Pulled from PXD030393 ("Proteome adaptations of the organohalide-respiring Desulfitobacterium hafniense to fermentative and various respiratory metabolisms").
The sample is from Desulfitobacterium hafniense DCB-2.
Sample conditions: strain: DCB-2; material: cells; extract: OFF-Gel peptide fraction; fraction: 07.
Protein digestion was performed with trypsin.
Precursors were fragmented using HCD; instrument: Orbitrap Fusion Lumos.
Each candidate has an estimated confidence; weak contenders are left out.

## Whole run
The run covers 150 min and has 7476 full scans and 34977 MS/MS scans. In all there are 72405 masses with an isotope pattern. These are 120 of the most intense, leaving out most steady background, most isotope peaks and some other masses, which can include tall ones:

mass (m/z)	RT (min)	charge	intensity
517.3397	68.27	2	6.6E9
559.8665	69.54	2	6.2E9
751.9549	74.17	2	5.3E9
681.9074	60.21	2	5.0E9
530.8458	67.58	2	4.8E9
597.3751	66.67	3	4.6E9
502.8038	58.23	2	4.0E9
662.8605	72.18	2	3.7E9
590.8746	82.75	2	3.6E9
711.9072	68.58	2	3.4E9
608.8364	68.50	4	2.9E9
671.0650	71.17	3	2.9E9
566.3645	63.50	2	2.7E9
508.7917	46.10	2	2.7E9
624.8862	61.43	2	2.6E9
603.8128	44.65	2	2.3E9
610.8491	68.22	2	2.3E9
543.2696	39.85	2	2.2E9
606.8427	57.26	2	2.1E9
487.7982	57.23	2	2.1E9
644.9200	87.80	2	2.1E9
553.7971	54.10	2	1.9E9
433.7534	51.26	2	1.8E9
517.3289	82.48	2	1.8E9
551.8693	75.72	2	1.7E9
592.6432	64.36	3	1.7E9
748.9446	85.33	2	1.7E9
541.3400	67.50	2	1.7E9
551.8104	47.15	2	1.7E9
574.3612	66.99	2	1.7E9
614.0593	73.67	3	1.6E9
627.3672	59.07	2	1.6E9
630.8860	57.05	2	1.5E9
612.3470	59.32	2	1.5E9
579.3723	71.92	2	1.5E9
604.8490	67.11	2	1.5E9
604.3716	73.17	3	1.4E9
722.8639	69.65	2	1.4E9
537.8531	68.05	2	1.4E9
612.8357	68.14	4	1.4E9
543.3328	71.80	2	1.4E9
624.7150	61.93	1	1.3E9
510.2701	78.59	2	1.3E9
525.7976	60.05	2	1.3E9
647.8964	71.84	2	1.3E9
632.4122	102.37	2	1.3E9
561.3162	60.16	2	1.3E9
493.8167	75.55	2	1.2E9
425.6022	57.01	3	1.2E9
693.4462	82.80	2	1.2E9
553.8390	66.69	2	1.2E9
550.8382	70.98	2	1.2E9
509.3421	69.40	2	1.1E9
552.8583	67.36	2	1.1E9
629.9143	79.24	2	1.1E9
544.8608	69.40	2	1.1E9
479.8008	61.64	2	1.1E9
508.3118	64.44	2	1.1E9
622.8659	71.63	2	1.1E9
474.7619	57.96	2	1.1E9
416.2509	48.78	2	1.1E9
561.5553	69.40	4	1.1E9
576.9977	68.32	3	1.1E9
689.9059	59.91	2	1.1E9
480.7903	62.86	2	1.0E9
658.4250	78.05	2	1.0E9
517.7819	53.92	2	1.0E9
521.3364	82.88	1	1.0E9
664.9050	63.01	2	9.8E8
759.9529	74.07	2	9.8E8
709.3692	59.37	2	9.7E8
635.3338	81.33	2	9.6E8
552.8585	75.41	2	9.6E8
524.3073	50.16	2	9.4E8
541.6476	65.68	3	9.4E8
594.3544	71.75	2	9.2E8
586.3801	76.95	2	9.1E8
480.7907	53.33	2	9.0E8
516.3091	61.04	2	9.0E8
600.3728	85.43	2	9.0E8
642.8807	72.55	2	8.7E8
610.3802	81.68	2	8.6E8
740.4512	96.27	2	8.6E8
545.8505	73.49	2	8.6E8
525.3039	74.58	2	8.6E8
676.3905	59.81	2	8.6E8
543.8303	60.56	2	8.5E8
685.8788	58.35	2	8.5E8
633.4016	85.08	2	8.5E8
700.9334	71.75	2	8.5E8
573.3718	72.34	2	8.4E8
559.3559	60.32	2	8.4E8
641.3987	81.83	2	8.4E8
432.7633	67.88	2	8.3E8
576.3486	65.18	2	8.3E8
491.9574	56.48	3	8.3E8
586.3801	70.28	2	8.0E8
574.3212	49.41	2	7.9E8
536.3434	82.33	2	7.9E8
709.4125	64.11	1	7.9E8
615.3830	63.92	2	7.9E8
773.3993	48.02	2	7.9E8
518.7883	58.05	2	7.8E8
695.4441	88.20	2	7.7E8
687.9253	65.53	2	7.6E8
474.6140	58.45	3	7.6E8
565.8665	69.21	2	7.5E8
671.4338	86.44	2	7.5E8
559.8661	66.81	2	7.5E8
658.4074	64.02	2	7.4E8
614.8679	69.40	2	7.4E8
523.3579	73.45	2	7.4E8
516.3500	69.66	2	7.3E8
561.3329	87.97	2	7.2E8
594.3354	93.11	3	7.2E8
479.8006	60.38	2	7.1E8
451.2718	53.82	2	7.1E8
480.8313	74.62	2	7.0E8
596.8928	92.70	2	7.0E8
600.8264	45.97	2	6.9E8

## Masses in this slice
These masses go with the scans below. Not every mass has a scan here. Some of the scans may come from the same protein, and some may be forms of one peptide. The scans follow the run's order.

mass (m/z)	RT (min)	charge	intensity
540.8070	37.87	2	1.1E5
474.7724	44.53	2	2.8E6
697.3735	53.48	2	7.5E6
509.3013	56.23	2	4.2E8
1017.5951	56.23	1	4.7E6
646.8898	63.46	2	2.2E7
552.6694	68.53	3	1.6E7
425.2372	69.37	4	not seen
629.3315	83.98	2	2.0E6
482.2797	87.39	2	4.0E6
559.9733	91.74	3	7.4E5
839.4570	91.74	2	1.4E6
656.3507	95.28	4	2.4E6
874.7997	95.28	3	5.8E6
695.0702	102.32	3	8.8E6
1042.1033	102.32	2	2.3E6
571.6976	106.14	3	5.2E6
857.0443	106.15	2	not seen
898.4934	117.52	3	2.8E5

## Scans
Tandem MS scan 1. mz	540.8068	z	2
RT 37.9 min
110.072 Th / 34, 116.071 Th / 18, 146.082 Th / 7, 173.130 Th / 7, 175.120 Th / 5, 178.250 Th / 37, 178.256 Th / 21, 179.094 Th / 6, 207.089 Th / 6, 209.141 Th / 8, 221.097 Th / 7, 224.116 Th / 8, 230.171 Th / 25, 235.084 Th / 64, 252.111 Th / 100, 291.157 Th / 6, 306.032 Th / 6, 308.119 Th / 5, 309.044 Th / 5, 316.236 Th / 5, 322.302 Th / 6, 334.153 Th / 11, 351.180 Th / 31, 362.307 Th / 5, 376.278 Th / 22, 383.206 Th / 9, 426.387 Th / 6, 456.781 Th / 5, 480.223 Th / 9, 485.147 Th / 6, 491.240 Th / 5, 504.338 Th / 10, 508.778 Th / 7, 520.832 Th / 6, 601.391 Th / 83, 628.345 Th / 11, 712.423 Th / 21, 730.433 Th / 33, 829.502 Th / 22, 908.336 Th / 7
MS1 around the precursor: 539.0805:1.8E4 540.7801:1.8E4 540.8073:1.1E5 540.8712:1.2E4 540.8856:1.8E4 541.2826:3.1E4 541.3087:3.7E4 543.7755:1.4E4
Rank 1: NHVEPQK[+229.1629] (very high)
From: Hydrogenase, Fe-only (Dhaf_4621, B8FXM1)
Fragment assignments:
immonium H 110.072
a2 224.116
whole tag 230.171
b2-NH3 235.084
b2 252.111
b3-NH3 334.153
b3 351.180
y1 376.278
b4 480.223
y2 504.338
y3 601.391
y4-H2O 712.423
y4 730.433
y5 829.502

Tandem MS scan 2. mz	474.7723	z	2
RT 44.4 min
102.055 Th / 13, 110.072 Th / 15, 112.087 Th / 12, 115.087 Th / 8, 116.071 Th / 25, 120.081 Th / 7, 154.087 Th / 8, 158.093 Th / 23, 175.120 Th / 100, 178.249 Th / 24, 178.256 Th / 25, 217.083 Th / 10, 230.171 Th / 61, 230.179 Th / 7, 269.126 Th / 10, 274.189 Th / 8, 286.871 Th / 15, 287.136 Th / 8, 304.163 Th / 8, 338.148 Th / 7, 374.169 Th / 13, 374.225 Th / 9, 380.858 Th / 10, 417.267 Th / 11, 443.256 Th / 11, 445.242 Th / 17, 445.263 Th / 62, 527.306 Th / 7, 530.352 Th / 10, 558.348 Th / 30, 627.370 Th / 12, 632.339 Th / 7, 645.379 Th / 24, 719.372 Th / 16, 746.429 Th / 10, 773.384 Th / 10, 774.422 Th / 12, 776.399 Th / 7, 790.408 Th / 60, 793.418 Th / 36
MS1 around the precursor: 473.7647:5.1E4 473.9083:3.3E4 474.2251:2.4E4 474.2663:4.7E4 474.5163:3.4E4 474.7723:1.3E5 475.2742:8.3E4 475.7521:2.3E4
Rank 1: [+229.1629]-SGAISER (very high)
From: Hydrogenase, Fe-only (Dhaf_4621, B8FXM1)
Fragment assignments:
immonium E 102.055
immonium R-NH3 112.087
y1-NH3 158.093
y1 175.120
internal-SE 217.083
whole tag 230.171
y2-NH3 287.136
y2 304.163
y3-NH3 374.169
b2 374.225
a3 417.267
b3 445.263
a4 530.352
b4 558.348
b5-H2O 627.370
y6 632.339
b5 645.379
a6 746.429
b6 774.422

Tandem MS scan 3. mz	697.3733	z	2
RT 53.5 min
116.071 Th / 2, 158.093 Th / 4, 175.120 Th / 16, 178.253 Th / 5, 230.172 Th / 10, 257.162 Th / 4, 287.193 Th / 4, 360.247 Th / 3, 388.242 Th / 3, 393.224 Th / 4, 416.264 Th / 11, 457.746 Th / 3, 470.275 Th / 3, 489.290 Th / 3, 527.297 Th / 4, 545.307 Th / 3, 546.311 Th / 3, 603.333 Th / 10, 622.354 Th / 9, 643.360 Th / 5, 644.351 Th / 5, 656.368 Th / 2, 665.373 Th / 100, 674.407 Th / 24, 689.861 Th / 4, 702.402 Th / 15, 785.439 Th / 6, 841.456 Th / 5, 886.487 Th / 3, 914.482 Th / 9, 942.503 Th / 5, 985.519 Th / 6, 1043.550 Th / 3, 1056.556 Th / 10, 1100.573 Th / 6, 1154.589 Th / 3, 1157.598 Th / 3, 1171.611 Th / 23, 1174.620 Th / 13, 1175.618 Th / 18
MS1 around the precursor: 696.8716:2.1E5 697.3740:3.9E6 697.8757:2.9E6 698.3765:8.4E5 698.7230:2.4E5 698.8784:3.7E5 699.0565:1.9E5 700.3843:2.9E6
Rank 1: [+229.1629]-GTTGGVM[+15.9949]EAAVR (very high)
From: Hydrogenase, Fe-only (Dhaf_4621, B8FXM1)
Fragment assignments:
y1-NH3 158.093
y1 175.120
whole tag 230.172
y2-NH3 257.162
b1 287.193
a2 360.247
b2 388.242
y4 416.264
b3 489.290
y5-H2O 527.297
y5 545.307
b4 546.311
b5 603.333
precursor-CH4SO²⁺ 665.373
a6 674.407
b6 702.402
b7-CH4SO 785.439
y9-CH4SO 841.456
b8-CH4SO 914.482
y10-CH4SO 942.503
b9-CH4SO 985.519
y11-CH4SO 1043.550
b10-CH4SO 1056.556

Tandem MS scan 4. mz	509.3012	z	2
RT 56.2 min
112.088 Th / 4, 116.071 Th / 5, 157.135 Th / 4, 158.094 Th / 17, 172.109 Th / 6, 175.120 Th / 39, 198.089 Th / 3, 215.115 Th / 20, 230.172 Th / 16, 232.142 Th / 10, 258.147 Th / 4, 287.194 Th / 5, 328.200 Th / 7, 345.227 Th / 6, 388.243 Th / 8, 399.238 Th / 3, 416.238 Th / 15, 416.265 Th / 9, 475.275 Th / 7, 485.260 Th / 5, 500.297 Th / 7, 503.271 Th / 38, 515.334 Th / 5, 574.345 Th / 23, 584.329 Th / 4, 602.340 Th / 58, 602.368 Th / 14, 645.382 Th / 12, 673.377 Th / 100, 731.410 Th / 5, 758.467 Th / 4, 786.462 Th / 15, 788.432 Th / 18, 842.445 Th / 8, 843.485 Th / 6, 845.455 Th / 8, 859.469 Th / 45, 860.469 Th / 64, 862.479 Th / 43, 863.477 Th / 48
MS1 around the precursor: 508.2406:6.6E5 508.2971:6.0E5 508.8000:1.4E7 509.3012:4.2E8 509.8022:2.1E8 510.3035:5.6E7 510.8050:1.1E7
Rank 1: [+229.1629]-GESVAIGR (very high)
From: Glutamate synthase (NADPH), homotetrameric (Dhaf_3501, B8FQ58)
Fragment assignments:
immonium R-NH3 112.088
y1-NH3 158.094
y1 175.120
y2-NH3 215.115
whole tag 230.172
y2 232.142
internal-SVA 258.147
b1 287.194
y3-NH3 328.200
y3 345.227
a2 388.243
y4-NH3 399.238
b2 416.238
y4 416.265
a3 475.275
b3-H2O 485.260
precursor-H2O²⁺ 500.297
b3 503.271
y5 515.334
a4 574.345
b4-H2O 584.329
b4 602.340
y6 602.368
a5 645.382
b5 673.377
y7 731.410
a6 758.467
b6 786.462
b7 843.485

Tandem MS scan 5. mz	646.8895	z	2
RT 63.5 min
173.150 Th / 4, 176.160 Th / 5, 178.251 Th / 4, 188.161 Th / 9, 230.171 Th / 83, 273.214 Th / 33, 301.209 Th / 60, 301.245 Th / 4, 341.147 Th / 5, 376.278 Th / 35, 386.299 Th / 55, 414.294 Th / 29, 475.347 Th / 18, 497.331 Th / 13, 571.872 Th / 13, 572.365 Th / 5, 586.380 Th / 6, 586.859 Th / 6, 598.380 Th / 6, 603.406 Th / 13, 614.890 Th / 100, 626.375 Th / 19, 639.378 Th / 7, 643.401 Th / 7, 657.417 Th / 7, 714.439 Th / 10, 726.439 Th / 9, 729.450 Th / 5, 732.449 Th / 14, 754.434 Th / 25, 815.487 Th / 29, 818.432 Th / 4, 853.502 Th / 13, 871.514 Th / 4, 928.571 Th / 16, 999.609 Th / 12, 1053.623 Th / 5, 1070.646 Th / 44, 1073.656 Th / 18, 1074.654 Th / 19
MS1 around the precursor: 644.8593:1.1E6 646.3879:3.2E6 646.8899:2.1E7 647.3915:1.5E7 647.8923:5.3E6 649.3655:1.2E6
Rank 1: [+229.1629]-AIM[+15.9949]EQVK[+229.1629] (very high)
From: Hydrogenase, Fe-only (Dhaf_4621, B8FXM1)
Fragment assignments:
whole tag 230.171
a1 273.214
b1 301.209
y1 376.278
a2 386.299
b2 414.294
y2 475.347
b3-CH4SO 497.331
y3-NH3 586.380
y3 603.406
precursor-CH4SO²⁺ 614.890
b4-CH4SO 626.375
y4-H2O 714.439
y4 732.449
b5-CH4SO 754.434
y5-CH4SO 815.487
b5 818.432
b6-CH4SO 853.502
y6-CH4SO 928.571

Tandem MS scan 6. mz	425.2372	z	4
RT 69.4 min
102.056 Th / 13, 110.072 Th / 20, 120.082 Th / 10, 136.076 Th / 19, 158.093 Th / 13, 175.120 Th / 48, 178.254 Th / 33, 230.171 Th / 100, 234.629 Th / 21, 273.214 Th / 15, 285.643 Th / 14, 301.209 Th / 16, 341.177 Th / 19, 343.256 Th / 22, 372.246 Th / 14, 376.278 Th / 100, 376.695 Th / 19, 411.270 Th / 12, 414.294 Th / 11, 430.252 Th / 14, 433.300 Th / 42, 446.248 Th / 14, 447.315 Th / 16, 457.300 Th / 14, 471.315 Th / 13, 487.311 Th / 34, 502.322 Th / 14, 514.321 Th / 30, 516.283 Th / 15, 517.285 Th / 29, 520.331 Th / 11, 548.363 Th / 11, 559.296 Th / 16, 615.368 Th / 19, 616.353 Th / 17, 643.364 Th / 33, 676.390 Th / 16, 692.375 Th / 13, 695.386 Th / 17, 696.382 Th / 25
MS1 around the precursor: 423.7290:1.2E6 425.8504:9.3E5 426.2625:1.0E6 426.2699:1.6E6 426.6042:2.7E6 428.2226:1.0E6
Rank 1: unidentified

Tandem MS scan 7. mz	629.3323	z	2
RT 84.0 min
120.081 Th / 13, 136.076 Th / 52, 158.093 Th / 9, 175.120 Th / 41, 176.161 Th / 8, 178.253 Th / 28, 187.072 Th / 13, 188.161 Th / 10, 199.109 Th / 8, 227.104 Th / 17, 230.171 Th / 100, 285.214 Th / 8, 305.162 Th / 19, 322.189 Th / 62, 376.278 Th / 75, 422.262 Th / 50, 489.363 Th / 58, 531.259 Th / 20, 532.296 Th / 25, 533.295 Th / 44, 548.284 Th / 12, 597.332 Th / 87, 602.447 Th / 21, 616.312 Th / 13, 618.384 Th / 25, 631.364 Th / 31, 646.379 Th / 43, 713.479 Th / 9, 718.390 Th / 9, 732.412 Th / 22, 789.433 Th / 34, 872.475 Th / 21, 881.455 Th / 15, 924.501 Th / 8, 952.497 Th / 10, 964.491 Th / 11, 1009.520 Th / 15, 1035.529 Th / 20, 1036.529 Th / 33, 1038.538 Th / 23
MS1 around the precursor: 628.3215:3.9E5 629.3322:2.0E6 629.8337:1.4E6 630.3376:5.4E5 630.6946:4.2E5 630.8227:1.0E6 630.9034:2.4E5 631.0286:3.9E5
Rank 1: [+229.1629]-M[+15.9949]YGIPEFR (very high)
From: Glutamate synthase (NADPH), homotetrameric (Dhaf_3501, B8FQ58)
Fragment assignments:
immonium F 120.081
immonium Y 136.076
y1-NH3 158.093
y1 175.120
whole tag 230.171
y2-NH3 305.162
y2 322.189
y4-NH3 531.259
b3-CH4SO 533.295
y4 548.284
precursor-CH4SO²⁺ 597.332
b4-CH4SO 646.379
y6 718.390
b6-CH4SO 872.475
y7 881.455

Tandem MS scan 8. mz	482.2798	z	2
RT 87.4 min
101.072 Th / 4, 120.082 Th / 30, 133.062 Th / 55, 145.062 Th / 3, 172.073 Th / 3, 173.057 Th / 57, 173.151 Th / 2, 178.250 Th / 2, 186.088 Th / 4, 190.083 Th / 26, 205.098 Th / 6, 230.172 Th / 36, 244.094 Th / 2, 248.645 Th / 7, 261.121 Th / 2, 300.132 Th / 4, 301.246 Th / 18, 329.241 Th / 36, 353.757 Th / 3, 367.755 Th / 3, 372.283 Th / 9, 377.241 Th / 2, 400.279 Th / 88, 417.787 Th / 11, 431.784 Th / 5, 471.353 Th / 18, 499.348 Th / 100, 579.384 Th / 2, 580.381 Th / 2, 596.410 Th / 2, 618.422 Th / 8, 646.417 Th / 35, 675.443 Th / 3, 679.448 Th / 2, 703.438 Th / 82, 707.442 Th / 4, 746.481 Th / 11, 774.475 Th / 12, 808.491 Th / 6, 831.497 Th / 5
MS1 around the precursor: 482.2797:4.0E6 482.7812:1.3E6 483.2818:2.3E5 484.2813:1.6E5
Rank 1: [+229.1629]-VAVFGAGN (very high)
From: Glutamate synthase (NADPH), homotetrameric (Dhaf_3501, B8FQ58)
Fragment assignments:
immonium F 120.082
y1 133.062
y2-H2O 172.073
y2-NH3 173.057
internal-GAG 186.088
y2 190.083
internal-FG 205.098
whole tag 230.172
y3-NH3 244.094
y3 261.121
y4-H2O 300.132
a1 301.246
b1 329.241
a2 372.283
b2 400.279
a3 471.353
b3 499.348
a4 618.422
b4 646.417
a5 675.443
b5 703.438
a6 746.481
b6 774.475
b7 831.497

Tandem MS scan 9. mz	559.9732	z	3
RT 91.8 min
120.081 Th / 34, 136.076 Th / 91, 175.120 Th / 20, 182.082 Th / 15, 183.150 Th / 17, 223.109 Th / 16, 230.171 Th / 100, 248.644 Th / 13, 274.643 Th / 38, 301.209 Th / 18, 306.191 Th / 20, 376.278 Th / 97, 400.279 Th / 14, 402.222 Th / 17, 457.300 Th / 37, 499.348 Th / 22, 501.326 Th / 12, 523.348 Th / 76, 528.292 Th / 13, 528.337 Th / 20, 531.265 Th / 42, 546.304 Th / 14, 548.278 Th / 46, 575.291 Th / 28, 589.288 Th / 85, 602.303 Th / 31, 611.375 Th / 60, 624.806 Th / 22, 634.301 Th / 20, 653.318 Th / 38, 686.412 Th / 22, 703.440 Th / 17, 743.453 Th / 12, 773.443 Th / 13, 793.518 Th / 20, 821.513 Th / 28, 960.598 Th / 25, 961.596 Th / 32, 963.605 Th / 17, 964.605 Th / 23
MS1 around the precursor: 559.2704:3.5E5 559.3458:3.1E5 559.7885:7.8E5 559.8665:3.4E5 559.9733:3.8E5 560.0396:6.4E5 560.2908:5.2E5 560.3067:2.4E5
Against scan 8, this peptide measures about 714.35 Da heavier. Recurring here: scan 8's b2, b3 and b5.
Rank 1: [+229.1629]-VAVFGAGNVAMDAAR (high)
From: Glutamate synthase (NADPH), homotetrameric (Dhaf_3501, B8FQ58)
Fragment assignments:
immonium F 120.081
y1 175.120
whole tag 230.171
b2 400.279
b3 499.348
y6 634.301
b5 703.440

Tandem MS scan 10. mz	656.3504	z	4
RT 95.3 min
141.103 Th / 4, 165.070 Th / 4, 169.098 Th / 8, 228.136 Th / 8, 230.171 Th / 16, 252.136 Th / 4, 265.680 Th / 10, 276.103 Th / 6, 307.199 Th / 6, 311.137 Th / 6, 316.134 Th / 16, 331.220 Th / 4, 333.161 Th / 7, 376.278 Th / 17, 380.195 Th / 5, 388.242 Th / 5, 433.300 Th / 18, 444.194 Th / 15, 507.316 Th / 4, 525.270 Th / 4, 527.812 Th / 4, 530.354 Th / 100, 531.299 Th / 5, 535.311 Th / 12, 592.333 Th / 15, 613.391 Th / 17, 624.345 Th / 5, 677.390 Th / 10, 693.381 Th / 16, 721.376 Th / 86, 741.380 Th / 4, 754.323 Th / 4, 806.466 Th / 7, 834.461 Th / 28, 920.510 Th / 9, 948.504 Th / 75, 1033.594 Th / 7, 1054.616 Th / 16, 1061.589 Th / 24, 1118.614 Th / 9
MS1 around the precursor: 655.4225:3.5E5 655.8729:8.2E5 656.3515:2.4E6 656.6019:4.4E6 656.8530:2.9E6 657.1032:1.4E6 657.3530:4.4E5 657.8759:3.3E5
Rank 1: [+229.1629]-TGFGEINLPAM[+15.9949]QPGSSIM[+15.9949]PGK[+229.1629] (very high)
From: Aspartate ammonia-lyase (Dhaf_4355, B8FVF8)
Fragment assignments:
internal-PA-CO 141.103
internal-PA 169.098
internal-IN 228.136
whole tag 230.171
y3²⁺ 265.680
internal-M[+15.9949]Q 276.103
internal-PAM[+15.9949] 316.134
b1 331.220
y1 376.278
b2 388.242
y2 433.300
internal-PAM[+15.9949]Q 444.194
a3 507.316
y3 530.354
b3 535.311
b4 592.333
y4-CH4SO 613.391
y4 677.390
a5 693.381
b5 721.376
a6 806.466
b6 834.461
a7 920.510
b7 948.504
a8 1033.594
y9-CH4SO 1054.616
b8 1061.589
y9 1118.614

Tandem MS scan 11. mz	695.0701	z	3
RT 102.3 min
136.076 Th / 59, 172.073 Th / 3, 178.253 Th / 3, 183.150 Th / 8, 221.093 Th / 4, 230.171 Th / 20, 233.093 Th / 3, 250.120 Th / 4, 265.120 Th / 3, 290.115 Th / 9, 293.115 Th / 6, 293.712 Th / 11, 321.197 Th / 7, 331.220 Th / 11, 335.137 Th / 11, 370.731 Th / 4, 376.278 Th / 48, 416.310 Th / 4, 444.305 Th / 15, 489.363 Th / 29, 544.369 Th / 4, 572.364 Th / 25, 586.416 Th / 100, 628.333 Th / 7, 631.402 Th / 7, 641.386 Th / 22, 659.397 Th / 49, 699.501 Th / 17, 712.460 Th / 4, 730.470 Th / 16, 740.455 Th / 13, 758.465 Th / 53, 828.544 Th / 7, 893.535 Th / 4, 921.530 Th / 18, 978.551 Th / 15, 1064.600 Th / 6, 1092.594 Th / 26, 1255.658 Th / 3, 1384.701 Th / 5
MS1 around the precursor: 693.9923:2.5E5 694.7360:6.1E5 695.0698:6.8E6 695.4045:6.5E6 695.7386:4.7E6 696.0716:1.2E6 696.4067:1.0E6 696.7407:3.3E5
Rank 1: [+229.1629]-TIQSVYGNYELPLK[+229.1629] (very high)
From: Hydrogenase, Fe-only (Dhaf_4621, B8FXM1)
Fragment assignments:
immonium Y 136.076
internal-GN 172.073
internal-YG 221.093
whole tag 230.171
internal-YE-CO 265.120
internal-YE 293.115
y3²⁺ 293.712
b1 331.220
internal-YGN 335.137
y1 376.278
a2 416.310
b2 444.305
y2 489.363
a3 544.369
b3 572.364
y3 586.416
a4 631.402
b4-H2O 641.386
b4 659.397
y4 699.501
a5 730.470
b5-H2O 740.455
b5 758.465
y5 828.544
a6 893.535
b6 921.530
b7 978.551
a8 1064.600
b8 1092.594
b9 1255.658
b10 1384.701

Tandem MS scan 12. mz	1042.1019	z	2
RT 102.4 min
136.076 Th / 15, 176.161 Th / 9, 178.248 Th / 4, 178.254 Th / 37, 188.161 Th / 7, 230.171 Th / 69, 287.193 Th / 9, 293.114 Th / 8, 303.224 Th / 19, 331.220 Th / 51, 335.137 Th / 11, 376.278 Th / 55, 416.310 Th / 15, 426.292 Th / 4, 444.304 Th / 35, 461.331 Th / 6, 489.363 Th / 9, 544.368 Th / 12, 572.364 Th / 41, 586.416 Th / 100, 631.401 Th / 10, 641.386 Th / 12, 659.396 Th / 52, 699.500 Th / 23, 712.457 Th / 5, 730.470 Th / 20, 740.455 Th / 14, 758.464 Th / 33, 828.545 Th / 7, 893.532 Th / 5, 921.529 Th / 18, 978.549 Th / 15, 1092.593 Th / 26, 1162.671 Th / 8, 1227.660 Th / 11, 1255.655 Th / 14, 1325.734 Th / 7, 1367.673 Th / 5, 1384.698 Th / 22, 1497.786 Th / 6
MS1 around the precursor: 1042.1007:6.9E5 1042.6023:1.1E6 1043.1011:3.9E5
The same neutral mass as scan 11, in a different charge state and at about the same time. The peaks in common include that scan's b8, b9, b10, y1, y2, y3, y4 and y5.
Rank 1: [+229.1629]-TIQSVYGNYELPLK[+229.1629] (very high)
From: Hydrogenase, Fe-only (Dhaf_4621, B8FXM1)
Fragment assignments:
immonium Y 136.076
whole tag 230.171
internal-YE 293.114
a1 303.224
b1 331.220
internal-YGN 335.137
y1 376.278
a2 416.310
b2-H2O 426.292
b2 444.304
y2 489.363
a3 544.368
b3 572.364
y3 586.416
a4 631.401
b4-H2O 641.386
b4 659.396
y4 699.500
a5 730.470
b5-H2O 740.455
b5 758.464
y5 828.545
a6 893.532
b6 921.529
b7 978.549
b8 1092.593
y8 1162.671
a9 1227.660
b9 1255.655
y9 1325.734
b10-NH3 1367.673
b10 1384.698
b11 1497.786

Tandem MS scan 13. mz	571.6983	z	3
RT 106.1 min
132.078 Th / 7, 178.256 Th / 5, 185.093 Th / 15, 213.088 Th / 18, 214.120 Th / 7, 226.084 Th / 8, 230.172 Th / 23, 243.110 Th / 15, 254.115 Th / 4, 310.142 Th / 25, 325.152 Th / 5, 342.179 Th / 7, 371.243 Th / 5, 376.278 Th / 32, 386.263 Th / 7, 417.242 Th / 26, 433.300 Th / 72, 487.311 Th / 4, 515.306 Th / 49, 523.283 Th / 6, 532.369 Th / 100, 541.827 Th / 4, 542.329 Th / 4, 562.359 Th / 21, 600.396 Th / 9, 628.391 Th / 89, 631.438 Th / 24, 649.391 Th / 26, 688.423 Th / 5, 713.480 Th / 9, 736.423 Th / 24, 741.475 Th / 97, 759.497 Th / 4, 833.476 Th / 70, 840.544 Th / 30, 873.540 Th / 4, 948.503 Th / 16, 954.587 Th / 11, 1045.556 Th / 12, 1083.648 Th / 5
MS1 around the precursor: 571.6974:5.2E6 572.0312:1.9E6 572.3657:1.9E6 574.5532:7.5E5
Rank 1: [+229.1629]-GVEILVNQVVGK[+229.1629] (very high)
From: Glutamate synthase (NADPH), homotetrameric (Dhaf_3501, B8FQ58)
Fragment assignments:
internal-VN 214.120
whole tag 230.172
internal-NQ 243.110
internal-VNQ 342.179
y1 376.278
b2 386.263
y2 433.300
a3 487.311
b3 515.306
y3 532.369
a4 600.396
b4 628.391
y4 631.438
a5 713.480
b5 741.475
y5 759.497
b6 840.544
y6 873.540
b7 954.587

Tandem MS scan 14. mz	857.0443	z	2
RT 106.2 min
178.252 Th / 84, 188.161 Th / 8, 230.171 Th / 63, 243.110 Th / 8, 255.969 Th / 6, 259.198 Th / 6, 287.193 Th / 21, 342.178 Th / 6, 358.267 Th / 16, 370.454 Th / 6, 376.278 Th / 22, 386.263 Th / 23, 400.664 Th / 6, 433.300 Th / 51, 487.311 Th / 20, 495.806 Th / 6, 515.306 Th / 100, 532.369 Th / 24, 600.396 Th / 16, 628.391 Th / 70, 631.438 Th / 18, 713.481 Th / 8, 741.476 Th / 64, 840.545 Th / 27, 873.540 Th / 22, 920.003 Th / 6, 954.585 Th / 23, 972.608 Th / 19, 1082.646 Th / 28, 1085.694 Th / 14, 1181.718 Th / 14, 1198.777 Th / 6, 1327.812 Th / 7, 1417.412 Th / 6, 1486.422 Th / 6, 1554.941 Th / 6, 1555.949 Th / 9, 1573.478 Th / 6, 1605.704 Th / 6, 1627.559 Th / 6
The same neutral mass as scan 13, at another charge and at about the same time. Recurring here: scan 13's b5, b6, b7, y1, y2, y3, y4 and y6.
Rank 1: [+229.1629]-GVEILVNQVVGK[+229.1629] (very high)
From: Glutamate synthase (NADPH), homotetrameric (Dhaf_3501, B8FQ58)
Fragment assignments:
whole tag 230.171
internal-NQ 243.110
a1 259.198
b1 287.193
internal-VNQ 342.178
a2 358.267
y1 376.278
b2 386.263
y2 433.300
a3 487.311
b3 515.306
y3 532.369
a4 600.396
b4 628.391
y4 631.438
a5 713.481
b5 741.476
b6 840.545
y6 873.540
b7 954.585
y7 972.608
b8 1082.646
y8 1085.694
b9 1181.718
y9 1198.777
y10 1327.812

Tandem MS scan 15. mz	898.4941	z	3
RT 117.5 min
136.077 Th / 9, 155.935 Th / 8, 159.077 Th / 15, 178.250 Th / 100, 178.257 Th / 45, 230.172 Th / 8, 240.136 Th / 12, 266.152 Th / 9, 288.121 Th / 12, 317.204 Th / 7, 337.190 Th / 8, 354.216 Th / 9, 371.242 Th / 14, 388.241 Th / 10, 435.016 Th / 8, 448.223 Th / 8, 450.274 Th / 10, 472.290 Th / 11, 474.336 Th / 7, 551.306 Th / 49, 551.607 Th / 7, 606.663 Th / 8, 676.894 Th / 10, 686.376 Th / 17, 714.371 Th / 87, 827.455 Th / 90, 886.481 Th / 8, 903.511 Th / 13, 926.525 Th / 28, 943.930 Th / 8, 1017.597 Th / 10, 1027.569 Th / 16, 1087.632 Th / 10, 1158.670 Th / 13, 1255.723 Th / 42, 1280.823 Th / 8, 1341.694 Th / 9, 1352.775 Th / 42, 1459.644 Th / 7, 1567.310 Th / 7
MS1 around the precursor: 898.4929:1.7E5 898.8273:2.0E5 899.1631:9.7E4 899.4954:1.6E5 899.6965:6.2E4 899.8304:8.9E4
Rank 1: [+229.1629]-SAYYLVTGEQPPAALW[+3.9949]QLTPVR (high)
From: Hydrogenase, Fe-only (Dhaf_4621, B8FXM1)
Fragment assignments:
immonium Y 136.077
internal-TG 159.077
whole tag 230.172
internal-PAA 240.136
internal-PPA 266.152
internal-TGE 288.121
b1 317.204
internal-PPAA 337.190
y3-NH3 354.216
y3 371.242
b2 388.241
internal-PPAAL 450.274
y4 472.290
b3 551.306
y12²⁺ 676.894
a4 686.376
b4 714.371
b5 827.455
y7-NH3 886.481
y7 903.511
b6 926.525
b7 1027.569
y9 1087.632
y10 1158.670
y11 1255.723
b10 1341.694
y12 1352.775

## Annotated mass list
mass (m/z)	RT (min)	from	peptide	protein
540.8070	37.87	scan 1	NHVEPQK[+229.1629]	Hydrogenase, Fe-only (B8FXM1)
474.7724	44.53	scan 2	[+229.1629]-SGAISER	Hydrogenase, Fe-only (B8FXM1)
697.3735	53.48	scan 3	[+229.1629]-GTTGGVM[+15.9949]EAAVR	Hydrogenase, Fe-only (B8FXM1)
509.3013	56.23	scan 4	[+229.1629]-GESVAIGR	Glutamate synthase (NADPH), homotetrameric (B8FQ58)
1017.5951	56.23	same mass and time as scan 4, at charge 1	[+229.1629]-GESVAIGR	Glutamate synthase (NADPH), homotetrameric (B8FQ58)
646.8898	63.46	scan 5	[+229.1629]-AIM[+15.9949]EQVK[+229.1629]	Hydrogenase, Fe-only (B8FXM1)
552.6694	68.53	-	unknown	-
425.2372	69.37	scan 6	unknown	-
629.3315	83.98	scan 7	[+229.1629]-M[+15.9949]YGIPEFR	Glutamate synthase (NADPH), homotetrameric (B8FQ58)
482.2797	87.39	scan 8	[+229.1629]-VAVFGAGN	Glutamate synthase (NADPH), homotetrameric (B8FQ58)
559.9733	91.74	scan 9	[+229.1629]-VAVFGAGNVAMDAAR	Glutamate synthase (NADPH), homotetrameric (B8FQ58)
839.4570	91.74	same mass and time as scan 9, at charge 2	[+229.1629]-VAVFGAGNVAMDAAR	Glutamate synthase (NADPH), homotetrameric (B8FQ58)
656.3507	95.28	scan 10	[+229.1629]-TGFGEINLPAM[+15.9949]QPGSSIM[+15.9949]PGK[+229.1629]	Aspartate ammonia-lyase (B8FVF8)
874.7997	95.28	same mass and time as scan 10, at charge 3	[+229.1629]-TGFGEINLPAM[+15.9949]QPGSSIM[+15.9949]PGK[+229.1629]	Aspartate ammonia-lyase (B8FVF8)
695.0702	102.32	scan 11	[+229.1629]-TIQSVYGNYELPLK[+229.1629]	Hydrogenase, Fe-only (B8FXM1)
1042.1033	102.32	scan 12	[+229.1629]-TIQSVYGNYELPLK[+229.1629]	Hydrogenase, Fe-only (B8FXM1)
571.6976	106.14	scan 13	[+229.1629]-GVEILVNQVVGK[+229.1629]	Glutamate synthase (NADPH), homotetrameric (B8FQ58)
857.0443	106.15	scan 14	[+229.1629]-GVEILVNQVVGK[+229.1629]	Glutamate synthase (NADPH), homotetrameric (B8FQ58)
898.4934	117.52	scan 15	[+229.1629]-SAYYLVTGEQPPAALW[+3.9949]QLTPVR	Hydrogenase, Fe-only (B8FXM1)

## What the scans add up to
- Scans 1, 2, 3, 5, 11, 12 and 15: 6 peptides of Hydrogenase, Fe-only (Dhaf_4621, B8FXM1). These scans cover residues 97-110, 127-133, 267-273, 353-386 and 417-423 of its 527 residues.
- Scans 4, 7, 8, 9, 13 and 14: 5 peptides of Glutamate synthase (NADPH), homotetrameric (Dhaf_3501, B8FQ58). These scans cover residues 108-115, 179-186, 203-214 and 282-296 of its 463 residues.